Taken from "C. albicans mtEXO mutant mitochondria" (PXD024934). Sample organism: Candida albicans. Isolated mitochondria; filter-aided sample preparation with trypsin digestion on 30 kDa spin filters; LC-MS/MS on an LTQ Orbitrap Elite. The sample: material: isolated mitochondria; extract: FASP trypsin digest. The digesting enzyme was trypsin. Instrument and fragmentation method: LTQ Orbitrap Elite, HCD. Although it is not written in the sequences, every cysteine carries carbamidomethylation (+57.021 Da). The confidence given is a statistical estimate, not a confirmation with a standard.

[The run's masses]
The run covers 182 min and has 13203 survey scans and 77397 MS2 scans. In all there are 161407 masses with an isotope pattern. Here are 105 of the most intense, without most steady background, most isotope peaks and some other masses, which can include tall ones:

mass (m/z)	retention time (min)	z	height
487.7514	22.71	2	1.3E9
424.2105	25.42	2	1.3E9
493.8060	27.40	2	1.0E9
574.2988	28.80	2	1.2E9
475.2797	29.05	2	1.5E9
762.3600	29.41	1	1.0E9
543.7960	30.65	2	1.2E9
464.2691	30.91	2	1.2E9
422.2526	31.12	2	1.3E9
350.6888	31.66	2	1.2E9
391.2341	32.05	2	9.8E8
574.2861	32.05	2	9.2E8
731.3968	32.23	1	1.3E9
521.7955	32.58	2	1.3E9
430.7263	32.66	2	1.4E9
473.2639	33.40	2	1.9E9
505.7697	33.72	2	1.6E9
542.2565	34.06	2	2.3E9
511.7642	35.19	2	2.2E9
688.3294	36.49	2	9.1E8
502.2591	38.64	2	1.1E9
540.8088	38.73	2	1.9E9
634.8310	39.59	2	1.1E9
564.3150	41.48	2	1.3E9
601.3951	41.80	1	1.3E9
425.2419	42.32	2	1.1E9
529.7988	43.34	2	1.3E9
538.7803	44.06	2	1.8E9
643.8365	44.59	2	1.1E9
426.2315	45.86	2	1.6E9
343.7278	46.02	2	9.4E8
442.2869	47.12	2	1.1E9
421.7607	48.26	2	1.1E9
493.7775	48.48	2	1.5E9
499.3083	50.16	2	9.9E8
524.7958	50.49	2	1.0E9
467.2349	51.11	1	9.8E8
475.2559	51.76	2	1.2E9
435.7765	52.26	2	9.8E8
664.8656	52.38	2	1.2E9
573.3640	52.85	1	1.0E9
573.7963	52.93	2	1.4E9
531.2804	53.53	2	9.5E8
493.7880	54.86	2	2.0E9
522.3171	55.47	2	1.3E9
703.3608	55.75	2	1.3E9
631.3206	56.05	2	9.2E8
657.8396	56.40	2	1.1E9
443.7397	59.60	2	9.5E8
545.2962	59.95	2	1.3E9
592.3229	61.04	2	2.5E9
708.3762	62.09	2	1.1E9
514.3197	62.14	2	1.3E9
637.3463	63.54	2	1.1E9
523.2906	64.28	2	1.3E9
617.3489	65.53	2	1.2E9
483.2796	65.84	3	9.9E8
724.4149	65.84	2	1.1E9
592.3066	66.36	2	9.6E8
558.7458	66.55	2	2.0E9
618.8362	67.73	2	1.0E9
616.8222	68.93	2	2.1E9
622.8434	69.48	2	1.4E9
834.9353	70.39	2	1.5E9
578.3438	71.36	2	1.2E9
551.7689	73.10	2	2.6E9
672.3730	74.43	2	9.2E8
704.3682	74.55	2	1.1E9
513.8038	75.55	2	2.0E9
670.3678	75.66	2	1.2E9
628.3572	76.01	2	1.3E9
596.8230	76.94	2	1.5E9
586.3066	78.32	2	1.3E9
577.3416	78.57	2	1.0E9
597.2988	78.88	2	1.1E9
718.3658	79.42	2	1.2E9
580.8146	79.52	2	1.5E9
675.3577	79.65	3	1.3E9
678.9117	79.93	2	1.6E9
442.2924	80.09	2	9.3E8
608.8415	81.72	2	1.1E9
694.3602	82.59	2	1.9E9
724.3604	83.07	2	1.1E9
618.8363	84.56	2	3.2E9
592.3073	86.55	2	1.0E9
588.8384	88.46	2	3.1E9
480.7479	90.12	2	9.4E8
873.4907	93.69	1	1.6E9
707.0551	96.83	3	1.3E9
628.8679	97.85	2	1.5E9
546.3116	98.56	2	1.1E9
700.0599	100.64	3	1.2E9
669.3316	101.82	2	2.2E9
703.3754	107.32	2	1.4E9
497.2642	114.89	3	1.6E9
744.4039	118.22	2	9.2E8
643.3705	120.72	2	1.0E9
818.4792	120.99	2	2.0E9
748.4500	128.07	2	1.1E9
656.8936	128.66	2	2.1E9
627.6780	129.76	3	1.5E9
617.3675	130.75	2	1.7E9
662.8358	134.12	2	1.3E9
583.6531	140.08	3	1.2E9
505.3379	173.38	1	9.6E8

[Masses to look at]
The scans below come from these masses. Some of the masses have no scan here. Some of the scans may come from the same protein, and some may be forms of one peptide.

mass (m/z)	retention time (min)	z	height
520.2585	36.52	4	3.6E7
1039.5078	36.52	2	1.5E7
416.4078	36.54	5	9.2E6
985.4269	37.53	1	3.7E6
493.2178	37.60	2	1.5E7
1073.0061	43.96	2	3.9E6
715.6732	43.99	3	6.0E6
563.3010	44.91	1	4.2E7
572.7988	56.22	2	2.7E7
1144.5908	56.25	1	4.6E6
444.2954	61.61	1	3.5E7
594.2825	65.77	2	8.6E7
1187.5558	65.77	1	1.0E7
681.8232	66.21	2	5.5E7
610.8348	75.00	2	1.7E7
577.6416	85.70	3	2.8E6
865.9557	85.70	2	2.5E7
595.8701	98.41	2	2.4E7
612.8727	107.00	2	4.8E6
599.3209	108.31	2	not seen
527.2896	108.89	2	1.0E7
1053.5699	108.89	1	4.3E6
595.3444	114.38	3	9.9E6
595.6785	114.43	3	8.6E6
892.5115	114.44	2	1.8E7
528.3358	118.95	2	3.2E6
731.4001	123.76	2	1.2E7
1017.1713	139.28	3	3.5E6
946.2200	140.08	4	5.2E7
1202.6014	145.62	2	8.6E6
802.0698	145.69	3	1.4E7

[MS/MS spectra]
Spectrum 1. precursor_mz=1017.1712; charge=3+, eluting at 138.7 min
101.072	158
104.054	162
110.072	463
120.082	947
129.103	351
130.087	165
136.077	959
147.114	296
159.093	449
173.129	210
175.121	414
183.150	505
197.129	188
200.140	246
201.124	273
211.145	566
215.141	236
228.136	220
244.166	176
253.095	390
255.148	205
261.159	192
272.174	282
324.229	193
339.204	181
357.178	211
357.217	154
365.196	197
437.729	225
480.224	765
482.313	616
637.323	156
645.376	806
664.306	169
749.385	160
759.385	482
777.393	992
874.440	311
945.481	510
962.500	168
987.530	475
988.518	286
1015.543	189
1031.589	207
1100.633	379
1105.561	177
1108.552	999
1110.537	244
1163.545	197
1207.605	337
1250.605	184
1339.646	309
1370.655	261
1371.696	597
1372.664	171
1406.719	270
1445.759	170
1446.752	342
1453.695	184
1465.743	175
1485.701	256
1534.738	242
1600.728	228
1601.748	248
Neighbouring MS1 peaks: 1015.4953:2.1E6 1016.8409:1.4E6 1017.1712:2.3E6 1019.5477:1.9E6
Candidate peptides: unknown

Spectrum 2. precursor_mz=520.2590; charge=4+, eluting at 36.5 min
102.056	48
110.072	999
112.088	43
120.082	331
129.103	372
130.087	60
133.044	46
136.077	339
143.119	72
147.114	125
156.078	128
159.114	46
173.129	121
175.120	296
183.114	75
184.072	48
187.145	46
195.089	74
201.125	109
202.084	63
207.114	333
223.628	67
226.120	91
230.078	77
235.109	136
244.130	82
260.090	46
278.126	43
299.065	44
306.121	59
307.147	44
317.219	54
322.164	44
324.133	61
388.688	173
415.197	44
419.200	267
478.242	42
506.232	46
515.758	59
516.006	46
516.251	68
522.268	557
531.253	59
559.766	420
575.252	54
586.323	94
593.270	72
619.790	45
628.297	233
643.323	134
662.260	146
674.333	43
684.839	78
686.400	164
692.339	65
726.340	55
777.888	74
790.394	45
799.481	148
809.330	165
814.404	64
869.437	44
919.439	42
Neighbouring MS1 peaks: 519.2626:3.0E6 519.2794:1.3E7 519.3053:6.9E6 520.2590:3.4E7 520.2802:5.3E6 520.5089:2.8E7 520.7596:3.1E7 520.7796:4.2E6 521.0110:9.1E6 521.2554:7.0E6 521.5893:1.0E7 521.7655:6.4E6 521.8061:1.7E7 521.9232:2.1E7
Candidate peptides:
  EGHTVSVLHGGLDNTDRDR, confident, 99%
Source protein: ATP-dependent RNA helicase DBP5 (DBP5, Q5AJD0)
What each peak is: a1 (102.056), immonium H (110.072), immonium R-NH3 (112.088), y1 (175.120), y3++ (223.628), b3-H2O (306.121), b3 (324.133), y6++ (388.688), y11+++ (419.200), p-H2O++++ (515.758), p-NH3++++ (516.006), y9++ (531.253), y10++ (559.766), b6-H2O (593.270), y11++ (628.297), y12++ (684.839), b7-H2O (692.339), y14++ (777.888), y16-NH3++ (869.437)

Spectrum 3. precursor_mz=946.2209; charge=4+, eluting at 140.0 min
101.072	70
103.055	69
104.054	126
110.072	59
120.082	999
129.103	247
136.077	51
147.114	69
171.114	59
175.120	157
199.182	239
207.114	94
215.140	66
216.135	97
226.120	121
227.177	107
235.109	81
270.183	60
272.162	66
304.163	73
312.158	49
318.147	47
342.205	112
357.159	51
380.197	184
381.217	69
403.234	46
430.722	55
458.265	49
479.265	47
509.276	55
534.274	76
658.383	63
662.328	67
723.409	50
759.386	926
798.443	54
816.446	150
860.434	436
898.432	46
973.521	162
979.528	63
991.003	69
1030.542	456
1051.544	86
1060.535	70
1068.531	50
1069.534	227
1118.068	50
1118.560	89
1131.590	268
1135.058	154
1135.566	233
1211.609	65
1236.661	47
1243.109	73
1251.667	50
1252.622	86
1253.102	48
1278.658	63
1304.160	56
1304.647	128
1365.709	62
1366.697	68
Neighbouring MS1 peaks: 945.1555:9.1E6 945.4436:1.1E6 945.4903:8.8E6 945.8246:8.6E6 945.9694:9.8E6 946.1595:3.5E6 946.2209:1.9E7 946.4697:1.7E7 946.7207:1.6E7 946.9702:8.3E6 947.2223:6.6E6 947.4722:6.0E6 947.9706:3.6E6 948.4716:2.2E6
Candidate peptides: no confident match

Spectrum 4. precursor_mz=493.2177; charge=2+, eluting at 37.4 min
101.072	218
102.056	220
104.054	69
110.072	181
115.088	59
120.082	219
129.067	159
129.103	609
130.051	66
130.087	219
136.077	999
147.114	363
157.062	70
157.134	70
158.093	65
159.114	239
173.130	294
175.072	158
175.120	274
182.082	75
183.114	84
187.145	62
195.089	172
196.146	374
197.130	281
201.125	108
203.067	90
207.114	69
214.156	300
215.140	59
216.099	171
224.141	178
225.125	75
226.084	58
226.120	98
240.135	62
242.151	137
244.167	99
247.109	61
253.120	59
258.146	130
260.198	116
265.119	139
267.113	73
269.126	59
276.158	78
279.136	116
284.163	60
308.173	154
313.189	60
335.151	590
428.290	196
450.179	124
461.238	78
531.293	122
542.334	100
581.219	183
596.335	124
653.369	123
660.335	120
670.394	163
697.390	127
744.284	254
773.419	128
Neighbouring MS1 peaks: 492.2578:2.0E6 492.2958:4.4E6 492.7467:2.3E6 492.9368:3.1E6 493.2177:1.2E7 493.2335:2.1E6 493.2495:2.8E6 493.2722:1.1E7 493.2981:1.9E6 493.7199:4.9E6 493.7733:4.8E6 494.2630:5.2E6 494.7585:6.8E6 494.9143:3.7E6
Candidate peptides:
  QLYMDCR, confident, 99%
Source protein: ATP-dependent RNA helicase DBP5 (DBP5, Q5AJD0)
What each peak is: a1 (101.072), immonium M (104.054), immonium Y (136.077), y1-NH3 (158.093), y1 (175.120), a2 (214.156), b2-H2O (224.141), b2-NH3 (225.125), b2 (242.151), y2 (335.151), y3 (450.179), y4 (581.219), y5 (744.284)

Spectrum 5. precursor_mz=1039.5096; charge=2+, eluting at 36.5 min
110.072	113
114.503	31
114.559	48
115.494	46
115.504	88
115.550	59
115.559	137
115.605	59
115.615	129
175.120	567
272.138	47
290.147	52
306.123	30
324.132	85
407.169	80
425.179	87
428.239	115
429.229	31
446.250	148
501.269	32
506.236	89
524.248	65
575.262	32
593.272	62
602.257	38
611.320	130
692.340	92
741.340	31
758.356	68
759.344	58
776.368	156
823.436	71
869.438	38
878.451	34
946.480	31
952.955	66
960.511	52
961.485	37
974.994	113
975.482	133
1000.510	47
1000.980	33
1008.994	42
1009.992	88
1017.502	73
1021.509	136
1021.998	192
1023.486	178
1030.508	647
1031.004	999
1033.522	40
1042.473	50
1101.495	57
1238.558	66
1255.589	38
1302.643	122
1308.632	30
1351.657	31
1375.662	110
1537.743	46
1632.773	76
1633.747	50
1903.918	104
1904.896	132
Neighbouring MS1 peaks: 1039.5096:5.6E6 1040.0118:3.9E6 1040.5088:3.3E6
Candidate peptides:
  EGHTVSVLHGGLDNTDRDR, confident, 99%
Source protein: ATP-dependent RNA helicase DBP5 (DBP5, Q5AJD0)
What each peak is: immonium H (110.072), y1 (175.120), y2-H2O (272.138), y2 (290.147), b3-H2O (306.123), b3 (324.132), b4-H2O (407.169), b4 (425.179), y3-H2O (428.239), y3-NH3 (429.229), y3 (446.250), b5-H2O (506.236), b5 (524.248), b6-H2O (593.272), b7-H2O (692.340), y6-H2O (758.356), y6-NH3 (759.344), y6 (776.368), b8 (823.436), y16-NH3++ (869.438), y17++ (946.480), y18++ (974.994), p-H2O++ (1030.508), p-NH3++ (1031.004), y10-NH3 (1101.495), y11-NH3 (1238.558), y11 (1255.589), b13 (1302.643), y12-NH3 (1351.657), y14-NH3 (1537.743), b16 (1632.773), b18 (1903.918)

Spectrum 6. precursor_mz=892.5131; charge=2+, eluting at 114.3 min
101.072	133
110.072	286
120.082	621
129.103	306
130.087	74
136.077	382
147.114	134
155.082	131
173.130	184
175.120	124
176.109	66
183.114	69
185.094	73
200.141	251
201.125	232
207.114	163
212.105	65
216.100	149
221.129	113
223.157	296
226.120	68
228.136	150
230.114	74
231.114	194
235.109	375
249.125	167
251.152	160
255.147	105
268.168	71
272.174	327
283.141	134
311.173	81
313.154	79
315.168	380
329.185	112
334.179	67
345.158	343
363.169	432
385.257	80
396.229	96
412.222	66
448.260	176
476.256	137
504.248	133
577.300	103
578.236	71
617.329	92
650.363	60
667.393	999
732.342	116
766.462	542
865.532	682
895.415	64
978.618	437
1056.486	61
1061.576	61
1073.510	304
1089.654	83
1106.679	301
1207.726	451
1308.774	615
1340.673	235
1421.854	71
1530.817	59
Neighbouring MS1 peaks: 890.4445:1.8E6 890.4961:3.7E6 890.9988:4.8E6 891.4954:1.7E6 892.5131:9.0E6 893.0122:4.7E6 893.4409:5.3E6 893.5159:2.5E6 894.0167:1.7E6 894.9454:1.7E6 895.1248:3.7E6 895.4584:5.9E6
Candidate peptides:
  FTNITTQLVVPNAIPR, confident, 99%
Source protein: ATP-dependent RNA helicase DBP5 (DBP5, Q5AJD0)
What each peak is: immonium Q (101.072), immonium F (120.082), y1 (175.120), NI-CO internal (200.141), PN internal (212.105), TN internal (216.100), a2 (221.129), NI internal (228.136), TQ internal (230.114), b2-H2O (231.114), b2 (249.125), y2-NH3 (255.147), y2 (272.174), PNA internal (283.141), VPN internal (311.173), TNI internal (329.185), b3-H2O (345.158), b3 (363.169), y3 (385.257), PNAI internal (396.229), a4 (448.260), b4 (476.256), b5 (577.300), y6-NH3 (650.363), y6 (667.393), y7 (766.462), y8 (865.532), y9 (978.618), y10-NH3 (1089.654), y10 (1106.679), y11 (1207.726), y12 (1308.774), y13 (1421.854)
Probably co-isolated: SLNMPGLPMLNNQDNK/2 at m/z 893.44, with y1 (147.114), b2 (201.125), b3 (315.168), y4 (504.248), y9 (1073.510), y12 (1340.673)

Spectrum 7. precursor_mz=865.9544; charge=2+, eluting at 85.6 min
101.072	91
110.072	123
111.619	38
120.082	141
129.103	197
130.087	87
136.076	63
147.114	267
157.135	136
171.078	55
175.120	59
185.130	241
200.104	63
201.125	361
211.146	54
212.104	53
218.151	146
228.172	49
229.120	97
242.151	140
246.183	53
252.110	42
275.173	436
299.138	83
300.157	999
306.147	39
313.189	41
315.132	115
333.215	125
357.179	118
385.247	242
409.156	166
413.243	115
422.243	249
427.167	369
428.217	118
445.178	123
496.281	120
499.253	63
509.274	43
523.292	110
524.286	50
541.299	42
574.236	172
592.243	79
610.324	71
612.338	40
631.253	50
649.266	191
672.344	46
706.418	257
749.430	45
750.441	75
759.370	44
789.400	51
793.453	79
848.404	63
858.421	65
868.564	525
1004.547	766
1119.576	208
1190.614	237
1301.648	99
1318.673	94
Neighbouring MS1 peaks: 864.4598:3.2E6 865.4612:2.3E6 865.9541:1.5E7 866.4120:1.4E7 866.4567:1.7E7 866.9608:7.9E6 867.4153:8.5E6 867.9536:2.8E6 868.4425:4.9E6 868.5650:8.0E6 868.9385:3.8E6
Candidate peptides:
  LADIQADPNSPLYSVK, confident, 99%
Source protein: ATP-dependent RNA helicase DBP5 (DBP5, Q5AJD0)
What each peak is: immonium Q (101.072), y1-H2O (129.103), y1-NH3 (130.087), immonium Y (136.076), y1 (147.114), a2 (157.135), b2 (185.130), QA internal (200.104), DI-CO internal (201.125), PL internal (211.146), PN internal (212.104), y2-H2O (228.172), DI internal (229.120), IQ internal (242.151), y2 (246.183), PNS internal (299.138), b3 (300.157), IQA internal (313.189), QAD internal (315.132), y3 (333.215), DIQ internal (357.179), a4 (385.247), b4 (413.243), ADIQ internal (428.217), y4 (496.281), PNSPL internal (509.274), b5-H2O (523.292), b5 (541.299), b6 (612.338), PNSPLY internal (672.344), y6 (706.418), y7 (793.453), y9 (1004.547), y10 (1119.576), y11 (1190.614), y12-NH3 (1301.648), y12 (1318.673)

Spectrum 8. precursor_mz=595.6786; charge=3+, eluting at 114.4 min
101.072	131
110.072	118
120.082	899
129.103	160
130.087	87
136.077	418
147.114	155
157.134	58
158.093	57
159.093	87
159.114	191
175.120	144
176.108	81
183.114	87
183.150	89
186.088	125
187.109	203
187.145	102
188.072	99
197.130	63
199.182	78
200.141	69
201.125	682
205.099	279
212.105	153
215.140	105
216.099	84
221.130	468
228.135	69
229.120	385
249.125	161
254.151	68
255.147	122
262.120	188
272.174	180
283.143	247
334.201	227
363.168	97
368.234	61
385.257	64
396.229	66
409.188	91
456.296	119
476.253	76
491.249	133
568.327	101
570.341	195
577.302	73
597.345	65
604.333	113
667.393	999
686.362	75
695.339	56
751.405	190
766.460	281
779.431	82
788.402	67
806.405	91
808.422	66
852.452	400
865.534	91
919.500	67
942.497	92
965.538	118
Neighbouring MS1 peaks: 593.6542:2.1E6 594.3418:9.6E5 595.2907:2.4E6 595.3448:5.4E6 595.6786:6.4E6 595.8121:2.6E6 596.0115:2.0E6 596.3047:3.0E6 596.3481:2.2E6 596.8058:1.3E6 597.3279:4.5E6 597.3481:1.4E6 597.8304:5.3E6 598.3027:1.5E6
Candidate peptides:
  FTNITTQLVVPNAIPR at M+1, confident, 99%
Source protein: ATP-dependent RNA helicase DBP5 (DBP5, Q5AJD0)
What each peak is: immonium Q (101.072), immonium F (120.082), y1-NH3 (158.093), y1 (175.120), NA internal (186.088), IT-CO internal (187.145), VP internal (197.130), NI-CO internal (200.141), PN internal (212.105), IT internal (215.140), TN internal (216.099), a2 (221.130), NI internal (228.135), b2 (249.125), y2-NH3 (255.147), y2 (272.174), PNA internal (283.143), y6++ (334.201), b3 (363.168), y3-NH3 (368.234), y3 (385.257), PNAI internal (396.229), y4 (456.296), b4 (476.253), y5 (570.341), b5 (577.302), y6 (667.393), y7 (766.460), b7-H2O (788.402), b7 (806.405), y8 (865.534), b8 (919.500)

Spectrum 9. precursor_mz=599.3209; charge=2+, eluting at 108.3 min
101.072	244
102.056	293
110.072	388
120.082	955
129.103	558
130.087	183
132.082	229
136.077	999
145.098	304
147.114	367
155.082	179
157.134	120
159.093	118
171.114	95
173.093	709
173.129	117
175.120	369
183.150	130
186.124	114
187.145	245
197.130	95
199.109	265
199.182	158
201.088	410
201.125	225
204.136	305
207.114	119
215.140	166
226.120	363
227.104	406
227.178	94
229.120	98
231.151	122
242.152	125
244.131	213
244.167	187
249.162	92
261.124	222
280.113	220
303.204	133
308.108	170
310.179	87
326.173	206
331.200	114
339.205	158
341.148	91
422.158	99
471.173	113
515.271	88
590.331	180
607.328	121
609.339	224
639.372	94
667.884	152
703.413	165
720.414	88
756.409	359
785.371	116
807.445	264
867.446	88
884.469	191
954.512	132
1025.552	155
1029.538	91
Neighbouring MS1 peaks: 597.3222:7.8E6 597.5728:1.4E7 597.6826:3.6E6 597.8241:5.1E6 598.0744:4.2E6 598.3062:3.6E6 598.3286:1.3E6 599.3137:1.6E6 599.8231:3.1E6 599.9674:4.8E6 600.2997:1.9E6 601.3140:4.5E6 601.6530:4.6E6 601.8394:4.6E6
Candidate peptides:
  TAAFSLTMLSR, fairly confident, 90%
Source protein: ATP-dependent RNA helicase DBP5 (DBP5, Q5AJD0)
What each peak is: immonium F (120.082), a2 (145.098), b2-H2O (155.082), b2 (173.093), y1 (175.120), b3-H2O (226.120), b3 (244.131), y5 (607.328), y6 (720.414), y7 (807.445), y8 (954.512), y9 (1025.552)

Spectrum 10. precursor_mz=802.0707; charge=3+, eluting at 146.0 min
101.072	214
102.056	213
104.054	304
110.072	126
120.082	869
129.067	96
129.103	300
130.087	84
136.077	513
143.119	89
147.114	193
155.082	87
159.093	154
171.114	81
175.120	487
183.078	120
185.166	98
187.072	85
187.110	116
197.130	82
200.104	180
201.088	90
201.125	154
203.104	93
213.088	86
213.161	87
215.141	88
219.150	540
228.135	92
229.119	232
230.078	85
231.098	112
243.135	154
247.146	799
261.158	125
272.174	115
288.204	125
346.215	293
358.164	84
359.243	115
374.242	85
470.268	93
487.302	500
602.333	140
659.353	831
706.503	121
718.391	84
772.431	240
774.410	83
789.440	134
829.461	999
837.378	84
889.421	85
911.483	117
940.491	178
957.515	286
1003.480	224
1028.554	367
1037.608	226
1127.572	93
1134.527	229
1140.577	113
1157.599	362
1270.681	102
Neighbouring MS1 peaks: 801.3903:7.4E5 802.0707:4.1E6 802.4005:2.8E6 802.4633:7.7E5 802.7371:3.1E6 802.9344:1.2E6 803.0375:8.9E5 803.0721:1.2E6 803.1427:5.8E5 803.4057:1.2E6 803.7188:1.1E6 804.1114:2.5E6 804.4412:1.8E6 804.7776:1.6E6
Candidate peptides:
  VFVLDEADNMLEAQGLGDQAIR, confident, 99%
Source protein: ATP-dependent RNA helicase DBP5 (DBP5, Q5AJD0)
What each peak is: immonium Q (101.072), immonium E (102.056), immonium M (104.054), immonium F (120.082), GL-CO internal (143.119), GL internal (171.114), y1 (175.120), EA-H2O internal (183.078), VL-CO internal (185.166), AD internal (187.072), AQ internal (200.104), EA internal (201.088), LD-CO internal (201.125), VL internal (213.161), LE-CO internal (215.141), a2 (219.150), GLG internal (228.135), LD internal (229.119), DN internal (230.078), LE internal (243.135), b2 (247.146), y2 (288.204), b3 (346.215), LDE internal (358.164), y3 (359.243), y4 (487.302), y5 (602.333), y6 (659.353), y7 (772.431), b7 (774.410), y8 (829.461), y9-NH3 (940.491), y9 (957.515), b9 (1003.480), y10 (1028.554), b10 (1134.527), y11-NH3 (1140.577), y11 (1157.599), y12 (1270.681)

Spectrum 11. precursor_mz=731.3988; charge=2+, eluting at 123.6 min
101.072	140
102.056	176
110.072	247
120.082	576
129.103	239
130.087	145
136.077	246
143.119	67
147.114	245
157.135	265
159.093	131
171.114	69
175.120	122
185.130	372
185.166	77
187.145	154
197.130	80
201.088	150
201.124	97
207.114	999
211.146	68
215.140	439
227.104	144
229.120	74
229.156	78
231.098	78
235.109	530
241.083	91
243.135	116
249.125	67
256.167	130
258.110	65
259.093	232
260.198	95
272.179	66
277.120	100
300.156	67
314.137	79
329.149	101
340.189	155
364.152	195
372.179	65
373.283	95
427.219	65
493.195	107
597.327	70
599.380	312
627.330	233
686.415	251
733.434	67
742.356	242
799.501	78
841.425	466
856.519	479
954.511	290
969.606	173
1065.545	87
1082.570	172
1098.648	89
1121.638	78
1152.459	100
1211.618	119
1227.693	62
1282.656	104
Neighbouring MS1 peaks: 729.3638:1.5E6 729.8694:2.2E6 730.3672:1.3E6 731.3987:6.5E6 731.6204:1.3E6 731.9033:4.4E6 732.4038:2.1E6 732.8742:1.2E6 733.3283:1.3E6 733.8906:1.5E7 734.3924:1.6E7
Candidate peptides:
  SFEELGLSPELLK, confident, 99%
Source protein: ATP-dependent RNA helicase DBP5 (DBP5, Q5AJD0)
What each peak is: immonium E (102.056), immonium F (120.082), y1-H2O (129.103), y1-NH3 (130.087), y1 (147.114), a2 (207.114), b2 (235.109), y2 (260.198), ELG internal (300.156), SPE internal (314.137), PEL internal (340.189), b3 (364.152), EEL internal (372.179), y3 (373.283), LSPE internal (427.219), b4 (493.195), y5 (599.380), y6 (686.415), y7 (799.501), y8 (856.519), y9 (969.606), y10 (1098.648), y11 (1227.693)

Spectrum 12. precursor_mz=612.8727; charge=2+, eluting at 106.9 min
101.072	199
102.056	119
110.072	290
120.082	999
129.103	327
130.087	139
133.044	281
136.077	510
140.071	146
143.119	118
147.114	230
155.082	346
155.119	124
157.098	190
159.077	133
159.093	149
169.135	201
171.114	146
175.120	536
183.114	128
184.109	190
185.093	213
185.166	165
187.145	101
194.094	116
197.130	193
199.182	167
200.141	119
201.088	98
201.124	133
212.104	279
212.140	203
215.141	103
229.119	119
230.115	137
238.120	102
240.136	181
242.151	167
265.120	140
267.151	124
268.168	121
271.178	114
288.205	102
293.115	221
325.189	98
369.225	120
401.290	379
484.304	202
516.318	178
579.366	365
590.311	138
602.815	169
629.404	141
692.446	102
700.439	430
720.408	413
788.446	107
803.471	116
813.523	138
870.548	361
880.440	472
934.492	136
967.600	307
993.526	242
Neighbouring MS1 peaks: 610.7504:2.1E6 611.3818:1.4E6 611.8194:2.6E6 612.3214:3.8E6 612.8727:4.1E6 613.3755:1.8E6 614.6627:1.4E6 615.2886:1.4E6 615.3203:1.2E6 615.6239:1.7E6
Candidate peptides:
  VGTPGIAIDLIR, confident, 99%
Source protein: ATP-dependent RNA helicase DBP5 (DBP5, Q5AJD0)
What each peak is: a2 (129.103), b2 (157.098), y1 (175.120), b3-H2O (240.136), GIA internal (242.151), PGI internal (268.168), y2-NH3 (271.178), y2 (288.205), y3 (401.290), y9++ (484.304), y4 (516.318), y5 (629.404), y6 (700.439), y7 (813.523), y8 (870.548), y9 (967.600)

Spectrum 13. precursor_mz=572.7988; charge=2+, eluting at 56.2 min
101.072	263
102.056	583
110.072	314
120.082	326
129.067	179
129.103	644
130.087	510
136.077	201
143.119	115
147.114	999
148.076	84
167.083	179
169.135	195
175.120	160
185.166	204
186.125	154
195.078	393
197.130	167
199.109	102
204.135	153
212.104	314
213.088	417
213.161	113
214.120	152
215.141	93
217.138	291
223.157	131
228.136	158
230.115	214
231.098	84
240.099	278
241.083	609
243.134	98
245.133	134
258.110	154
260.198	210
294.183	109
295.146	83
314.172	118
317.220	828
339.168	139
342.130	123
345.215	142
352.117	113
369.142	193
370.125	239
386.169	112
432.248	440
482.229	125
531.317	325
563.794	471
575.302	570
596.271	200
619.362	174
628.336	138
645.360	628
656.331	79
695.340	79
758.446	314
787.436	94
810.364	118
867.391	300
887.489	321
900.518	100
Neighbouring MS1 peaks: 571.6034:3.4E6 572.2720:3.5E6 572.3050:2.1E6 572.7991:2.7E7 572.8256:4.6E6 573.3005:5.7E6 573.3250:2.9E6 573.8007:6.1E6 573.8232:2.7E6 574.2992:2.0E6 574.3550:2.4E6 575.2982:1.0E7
Candidate peptides:
  QEELNVDGIK, confident, 99%
Source protein: ATP-dependent RNA helicase DBP5 (DBP5, Q5AJD0)
What each peak is: a1 (101.072), immonium E (102.056), y1-H2O (129.103), y1-NH3 (130.087), y1 (147.114), NV-CO internal (186.125), NV internal (214.120), EL-CO internal (215.141), LN internal (228.136), a2 (230.115), b2-H2O (240.099), b2-NH3 (241.083), EL internal (243.134), b2 (258.110), y2 (260.198), y3 (317.220), b3-H2O (369.142), b3-NH3 (370.125), NVDG internal (386.169), y4 (432.248), b4-H2O (482.229), y5 (531.317), p-H2O++ (563.794), b5-H2O (596.271), y6-NH3 (628.336), y6 (645.360), b6-H2O (695.340), y7 (758.446), b7-H2O (810.364), b8-H2O (867.391), y8 (887.489)

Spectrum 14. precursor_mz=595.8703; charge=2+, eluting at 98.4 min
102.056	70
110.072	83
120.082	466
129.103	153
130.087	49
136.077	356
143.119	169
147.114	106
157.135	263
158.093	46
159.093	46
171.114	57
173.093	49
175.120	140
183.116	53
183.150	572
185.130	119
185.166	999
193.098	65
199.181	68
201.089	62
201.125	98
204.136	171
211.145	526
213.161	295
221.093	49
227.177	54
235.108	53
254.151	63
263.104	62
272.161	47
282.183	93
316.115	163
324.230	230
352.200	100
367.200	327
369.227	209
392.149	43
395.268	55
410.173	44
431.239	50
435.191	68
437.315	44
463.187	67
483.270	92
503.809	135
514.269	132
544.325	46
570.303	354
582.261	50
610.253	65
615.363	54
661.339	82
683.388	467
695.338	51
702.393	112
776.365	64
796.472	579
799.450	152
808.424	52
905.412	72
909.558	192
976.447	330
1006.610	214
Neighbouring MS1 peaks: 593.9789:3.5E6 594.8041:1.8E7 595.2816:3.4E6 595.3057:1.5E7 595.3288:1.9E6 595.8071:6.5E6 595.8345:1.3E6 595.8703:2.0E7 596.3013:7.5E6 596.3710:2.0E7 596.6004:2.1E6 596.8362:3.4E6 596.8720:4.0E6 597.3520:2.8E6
Candidate peptides:
  ALPLLLSNPPR, confident, 99%
Source protein: ATP-dependent RNA helicase DBP5 (DBP5, Q5AJD0)
What each peak is: a2 (157.135), y1-NH3 (158.093), y1 (175.120), b2 (185.130), b3 (282.183), LPL internal (324.230), y3-NH3 (352.200), y3 (369.227), b4 (395.268), LPLL internal (437.315), y4 (483.270), y9++ (503.809), y5 (570.303), y6 (683.388), y7 (796.472), y8 (909.558), y9 (1006.610)
Probably co-isolated: VIAEDFFYGK/2 at m/z 594.80, with y1 (147.114), y2 (204.136), b2 (213.161), y3 (367.200), y4 (514.269), y5 (661.339), y6 (776.365), y7 (905.412), y8 (976.447)

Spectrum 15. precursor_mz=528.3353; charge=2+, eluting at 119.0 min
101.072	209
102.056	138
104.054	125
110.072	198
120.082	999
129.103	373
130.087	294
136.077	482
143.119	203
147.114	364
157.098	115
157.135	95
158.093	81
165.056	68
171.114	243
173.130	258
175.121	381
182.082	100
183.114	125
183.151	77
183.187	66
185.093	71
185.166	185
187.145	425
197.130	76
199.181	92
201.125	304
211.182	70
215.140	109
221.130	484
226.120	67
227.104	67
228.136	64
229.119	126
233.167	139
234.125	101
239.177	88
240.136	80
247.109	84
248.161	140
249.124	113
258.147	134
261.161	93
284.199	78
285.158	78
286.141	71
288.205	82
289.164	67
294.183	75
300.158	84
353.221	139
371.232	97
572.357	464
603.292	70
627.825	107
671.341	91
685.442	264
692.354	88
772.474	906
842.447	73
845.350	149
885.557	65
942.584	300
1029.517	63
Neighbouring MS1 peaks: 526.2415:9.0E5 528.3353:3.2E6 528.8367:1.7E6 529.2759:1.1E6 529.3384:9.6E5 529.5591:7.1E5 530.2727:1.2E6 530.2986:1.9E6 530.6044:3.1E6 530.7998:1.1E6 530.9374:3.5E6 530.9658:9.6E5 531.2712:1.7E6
Candidate peptides:
  LGISLGNLIR, confident, 99%
Source protein: Uncharacterized protein (CAALFM_CR00880WA, Q5A862)
What each peak is: a2 (143.119), y1-NH3 (158.093), b2 (171.114), y1 (175.121), GIS-H2O internal (240.136), GIS internal (258.147), b3 (284.199), LGN internal (285.158), y2 (288.205), b4-H2O (353.221), b4 (371.232), y5 (572.357), y6 (685.442), y7 (772.474), y8 (885.557), y9 (942.584)

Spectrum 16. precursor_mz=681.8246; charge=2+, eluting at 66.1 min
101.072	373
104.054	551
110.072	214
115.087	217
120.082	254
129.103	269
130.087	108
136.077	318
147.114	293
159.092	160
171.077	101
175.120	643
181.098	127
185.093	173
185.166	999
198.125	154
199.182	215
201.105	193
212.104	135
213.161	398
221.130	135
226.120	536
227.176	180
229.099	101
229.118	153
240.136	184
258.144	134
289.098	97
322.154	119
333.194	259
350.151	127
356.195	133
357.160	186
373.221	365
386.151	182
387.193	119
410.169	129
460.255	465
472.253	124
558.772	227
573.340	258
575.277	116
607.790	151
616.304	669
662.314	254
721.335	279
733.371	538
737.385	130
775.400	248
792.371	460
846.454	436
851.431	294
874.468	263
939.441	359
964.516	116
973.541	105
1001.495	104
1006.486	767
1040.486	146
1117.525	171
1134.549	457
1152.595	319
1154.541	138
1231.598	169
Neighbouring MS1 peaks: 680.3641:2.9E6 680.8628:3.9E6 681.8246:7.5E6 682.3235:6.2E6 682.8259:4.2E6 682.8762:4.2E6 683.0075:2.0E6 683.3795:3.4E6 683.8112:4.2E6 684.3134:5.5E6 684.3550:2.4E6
Candidate peptides:
  MPQCLCLSPTR, confident, 99%
Source protein: ATP-dependent RNA helicase DBP5 (DBP5, Q5AJD0)
What each peak is: immonium Q (101.072), immonium M (104.054), y1 (175.120), a2 (201.105), b2 (229.099), y3-NH3 (356.195), b3 (357.160), y3 (373.221), PQC internal (386.151), y4 (460.255), y9-H2O++ (558.772), y5 (573.340), y10-NH3++ (607.790), y10++ (616.304), y6 (733.371), y7 (846.454), y8 (1006.486), y9-NH3 (1117.525), y9 (1134.549), y10 (1231.598)

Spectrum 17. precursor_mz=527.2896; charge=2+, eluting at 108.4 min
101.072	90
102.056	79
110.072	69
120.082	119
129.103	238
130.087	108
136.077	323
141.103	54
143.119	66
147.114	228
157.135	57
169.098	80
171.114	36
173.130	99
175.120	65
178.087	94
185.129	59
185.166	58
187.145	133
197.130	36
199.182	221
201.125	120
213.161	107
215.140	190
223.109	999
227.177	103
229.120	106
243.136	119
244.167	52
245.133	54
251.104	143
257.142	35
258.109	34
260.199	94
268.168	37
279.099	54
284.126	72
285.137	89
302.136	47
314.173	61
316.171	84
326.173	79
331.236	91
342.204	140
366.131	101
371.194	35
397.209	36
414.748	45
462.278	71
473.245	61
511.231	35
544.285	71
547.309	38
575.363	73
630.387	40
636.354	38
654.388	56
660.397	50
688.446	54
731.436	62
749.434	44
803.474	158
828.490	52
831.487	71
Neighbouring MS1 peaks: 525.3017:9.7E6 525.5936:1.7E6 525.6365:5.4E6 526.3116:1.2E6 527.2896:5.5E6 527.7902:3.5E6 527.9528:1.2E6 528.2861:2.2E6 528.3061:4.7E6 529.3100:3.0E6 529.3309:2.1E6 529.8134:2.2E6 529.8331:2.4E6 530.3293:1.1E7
Candidate peptides:
  SYDILMAIK, confident, 99%
Source protein: ATP-dependent RNA helicase DBP5 (DBP5, Q5AJD0)
What each peak is: y1-H2O (129.103), y1-NH3 (130.087), immonium Y (136.077), y1 (147.114), a2 (223.109), b2 (251.104), y2 (260.199), LMA internal (316.171), y3 (331.236), DIL internal (342.204), b3 (366.131), y4 (462.278), DILM internal (473.245), y5 (575.363), y6 (688.446), y7 (803.474)

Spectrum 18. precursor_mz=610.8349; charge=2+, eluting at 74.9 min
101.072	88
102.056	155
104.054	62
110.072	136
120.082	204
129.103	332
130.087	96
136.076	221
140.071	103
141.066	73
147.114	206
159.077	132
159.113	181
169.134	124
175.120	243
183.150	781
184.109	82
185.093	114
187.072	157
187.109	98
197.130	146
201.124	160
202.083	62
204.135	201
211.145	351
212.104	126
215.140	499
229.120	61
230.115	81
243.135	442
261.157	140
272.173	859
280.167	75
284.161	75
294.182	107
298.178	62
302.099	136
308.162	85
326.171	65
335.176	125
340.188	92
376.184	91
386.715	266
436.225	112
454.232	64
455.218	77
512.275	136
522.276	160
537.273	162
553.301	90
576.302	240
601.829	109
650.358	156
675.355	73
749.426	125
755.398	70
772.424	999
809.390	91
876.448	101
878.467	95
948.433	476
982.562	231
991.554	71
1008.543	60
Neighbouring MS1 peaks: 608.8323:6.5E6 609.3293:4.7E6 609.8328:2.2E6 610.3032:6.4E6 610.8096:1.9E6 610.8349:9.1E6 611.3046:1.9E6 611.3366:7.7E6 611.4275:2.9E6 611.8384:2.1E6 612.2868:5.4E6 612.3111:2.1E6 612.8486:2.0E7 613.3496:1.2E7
Candidate peptides:
  QTLEVITTMGK, confident, 99%
Source protein: ATP-dependent RNA helicase DBP5 (DBP5, Q5AJD0)
What each peak is: a1 (101.072), immonium E (102.056), immonium M (104.054), y1-H2O (129.103), y1-NH3 (130.087), y1 (147.114), y2-NH3 (187.109), y2 (204.135), b2-H2O (212.104), b2 (230.115), b3-NH3 (326.171), y3 (335.176), y4 (436.225), b4-H2O (454.232), b4-NH3 (455.218), y5 (537.273), b5-H2O (553.301), p-H2O++ (601.829), y6 (650.358), y7 (749.426), y8 (878.467), y9 (991.554)

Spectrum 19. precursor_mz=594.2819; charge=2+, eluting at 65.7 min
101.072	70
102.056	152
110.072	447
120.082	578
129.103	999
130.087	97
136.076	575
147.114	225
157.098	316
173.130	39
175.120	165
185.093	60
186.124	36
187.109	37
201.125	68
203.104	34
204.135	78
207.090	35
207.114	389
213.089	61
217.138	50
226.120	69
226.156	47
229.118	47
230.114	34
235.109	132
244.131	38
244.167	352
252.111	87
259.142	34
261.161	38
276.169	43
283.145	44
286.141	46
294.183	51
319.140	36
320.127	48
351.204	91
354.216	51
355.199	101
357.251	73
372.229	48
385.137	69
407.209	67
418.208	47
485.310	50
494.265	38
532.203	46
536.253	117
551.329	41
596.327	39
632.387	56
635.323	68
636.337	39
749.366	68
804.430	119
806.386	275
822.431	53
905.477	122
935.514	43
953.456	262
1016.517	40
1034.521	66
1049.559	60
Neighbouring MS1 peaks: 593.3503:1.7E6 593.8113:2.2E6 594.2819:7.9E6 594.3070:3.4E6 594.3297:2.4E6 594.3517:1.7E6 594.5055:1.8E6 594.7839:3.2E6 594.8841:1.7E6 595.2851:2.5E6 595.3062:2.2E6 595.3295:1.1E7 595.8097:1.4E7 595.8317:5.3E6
Candidate peptides:
  AYFGNVEMTR, confident, 99%
Source protein: ATP-dependent RNA helicase DBP5 (DBP5, Q5AJD0)
What each peak is: immonium E (102.056), immonium F (120.082), immonium Y (136.076), y1 (175.120), a2 (207.114), b2 (235.109), y2-NH3 (259.142), y2 (276.169), FGN internal (319.140), y3 (407.209), y4 (536.253), y5 (635.323), y6 (749.366), y7 (806.386), y8 (953.456)

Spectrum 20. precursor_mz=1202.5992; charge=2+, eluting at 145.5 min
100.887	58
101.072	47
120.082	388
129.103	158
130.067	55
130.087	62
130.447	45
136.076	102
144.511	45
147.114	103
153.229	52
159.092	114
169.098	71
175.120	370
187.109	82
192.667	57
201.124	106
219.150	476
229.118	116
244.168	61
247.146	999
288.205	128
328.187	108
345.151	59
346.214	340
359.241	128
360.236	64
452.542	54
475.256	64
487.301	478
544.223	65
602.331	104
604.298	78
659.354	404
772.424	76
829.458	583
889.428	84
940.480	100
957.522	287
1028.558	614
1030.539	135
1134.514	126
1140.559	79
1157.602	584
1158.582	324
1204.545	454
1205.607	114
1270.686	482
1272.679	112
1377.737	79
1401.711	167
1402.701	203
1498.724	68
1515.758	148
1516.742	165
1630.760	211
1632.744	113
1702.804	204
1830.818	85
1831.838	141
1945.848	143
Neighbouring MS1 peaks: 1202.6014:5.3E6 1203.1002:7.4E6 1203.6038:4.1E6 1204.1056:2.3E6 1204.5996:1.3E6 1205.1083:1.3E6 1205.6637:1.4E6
The same neutral mass as scan 10, at another charge and at about the same time. Recurring here: scan 10's y5, y6, y7, y8, y9, y10, y11 and y12.
Candidate peptides:
  VFVLDEADNMLEAQGLGDQAIR, confident, 99%
Source protein: ATP-dependent RNA helicase DBP5 (DBP5, Q5AJD0)
What each peak is: immonium Q (101.072), immonium F (120.082), y1 (175.120), LD-CO internal (201.124), a2 (219.150), LD internal (229.118), b2 (247.146), y2 (288.205), VLD internal (328.187), b3 (346.214), y3 (359.241), FVLD internal (475.256), y4 (487.301), y5 (602.331), y6 (659.354), y7 (772.424), y8 (829.458), b8 (889.428), y9-NH3 (940.480), y9 (957.522), y10 (1028.558), b10 (1134.514), y11-NH3 (1140.559), y11 (1157.602), y12 (1270.686), y13 (1401.711), y14-NH3 (1498.724), y14 (1515.758), y15 (1630.760), b15 (1632.744)

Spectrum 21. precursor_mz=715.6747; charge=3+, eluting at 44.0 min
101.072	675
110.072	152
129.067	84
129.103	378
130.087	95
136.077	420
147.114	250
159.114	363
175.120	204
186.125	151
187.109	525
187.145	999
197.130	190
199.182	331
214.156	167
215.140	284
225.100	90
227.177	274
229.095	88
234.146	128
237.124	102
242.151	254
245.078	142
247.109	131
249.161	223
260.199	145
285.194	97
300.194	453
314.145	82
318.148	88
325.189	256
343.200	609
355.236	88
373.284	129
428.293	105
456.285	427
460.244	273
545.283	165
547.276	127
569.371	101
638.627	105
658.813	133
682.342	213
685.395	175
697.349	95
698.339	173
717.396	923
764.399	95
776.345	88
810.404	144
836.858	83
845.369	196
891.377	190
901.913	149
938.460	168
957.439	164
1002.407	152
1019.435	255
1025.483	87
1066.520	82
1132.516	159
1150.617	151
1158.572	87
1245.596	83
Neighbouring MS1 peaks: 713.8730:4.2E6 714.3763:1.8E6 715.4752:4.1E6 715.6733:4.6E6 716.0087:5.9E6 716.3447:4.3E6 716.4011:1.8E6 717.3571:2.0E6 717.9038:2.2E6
Candidate peptides:
  TLQIDEESYQQQHNQQR, confident, 99%
Source protein: Uncharacterized protein (CAALFM_CR00880WA, Q5A862)
What each peak is: immonium Q (101.072), immonium H (110.072), immonium Y (136.077), y1 (175.120), a2 (187.145), b2-H2O (197.130), b2 (215.140), b3-H2O (325.189), b3 (343.200), LQI internal (355.236), a4 (428.293), b4 (456.285), y4 (545.283), y10++ (658.813), y5 (682.342), y6 (810.404), y13-NH3++ (836.858), y13++ (845.369), y14++ (901.913), y7 (938.460), y8 (1066.520)

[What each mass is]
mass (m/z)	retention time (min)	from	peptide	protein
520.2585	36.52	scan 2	EGHTVSVLHGGLDNTDRDR	DBP5
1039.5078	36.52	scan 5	EGHTVSVLHGGLDNTDRDR	DBP5
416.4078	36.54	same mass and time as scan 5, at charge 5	EGHTVSVLHGGLDNTDRDR	DBP5
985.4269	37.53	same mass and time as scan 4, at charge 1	QLYMDCR	DBP5
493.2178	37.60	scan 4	QLYMDCR	DBP5
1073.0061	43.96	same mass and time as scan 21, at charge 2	TLQIDEESYQQQHNQQR	Uncharacterized protein (Q5A862)
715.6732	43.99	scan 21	TLQIDEESYQQQHNQQR	Uncharacterized protein (Q5A862)
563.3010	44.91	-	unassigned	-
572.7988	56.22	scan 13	QEELNVDGIK	DBP5
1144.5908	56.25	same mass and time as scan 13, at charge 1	QEELNVDGIK	DBP5
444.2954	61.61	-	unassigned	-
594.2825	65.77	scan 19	AYFGNVEMTR	DBP5
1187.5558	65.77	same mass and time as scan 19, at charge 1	AYFGNVEMTR	DBP5
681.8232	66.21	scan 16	MPQCLCLSPTR	DBP5
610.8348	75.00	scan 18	QTLEVITTMGK	DBP5
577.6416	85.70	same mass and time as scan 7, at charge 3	LADIQADPNSPLYSVK	DBP5
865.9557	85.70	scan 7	LADIQADPNSPLYSVK	DBP5
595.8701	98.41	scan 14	ALPLLLSNPPR	DBP5
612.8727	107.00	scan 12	VGTPGIAIDLIR	DBP5
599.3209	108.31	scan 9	TAAFSLTMLSR	DBP5
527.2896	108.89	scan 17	SYDILMAIK	DBP5
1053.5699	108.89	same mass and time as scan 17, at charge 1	SYDILMAIK	DBP5
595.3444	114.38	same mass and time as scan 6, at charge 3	FTNITTQLVVPNAIPR	DBP5
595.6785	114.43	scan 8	FTNITTQLVVPNAIPR at M+1	DBP5
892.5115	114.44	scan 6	FTNITTQLVVPNAIPR	DBP5
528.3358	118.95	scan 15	LGISLGNLIR	Uncharacterized protein (Q5A862)
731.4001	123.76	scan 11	SFEELGLSPELLK	DBP5
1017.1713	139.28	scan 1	unassigned	-
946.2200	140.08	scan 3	unassigned	-
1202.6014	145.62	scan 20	VFVLDEADNMLEAQGLGDQAIR	DBP5
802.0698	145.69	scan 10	VFVLDEADNMLEAQGLGDQAIR	DBP5

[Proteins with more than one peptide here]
- Scans 2, 4, 5, 6, 7, 8, 9, 10, 11, 12, 13, 14, 16, 17, 18, 19 and 20: 14 peptides of ATP-dependent RNA helicase DBP5 (DBP5, Q5AJD0). These scans cover residues 135-163, 180-190, 203-213, 220-230, 235-261, 271-282, 293-314, 354-370, 411-429 and 503-521 of its 540 residues.
- Scans 15 and 21: 2 peptides of Uncharacterized protein (CAALFM_CR00880WA, Q5A862). These scans cover residues 63-89 of its 361 residues.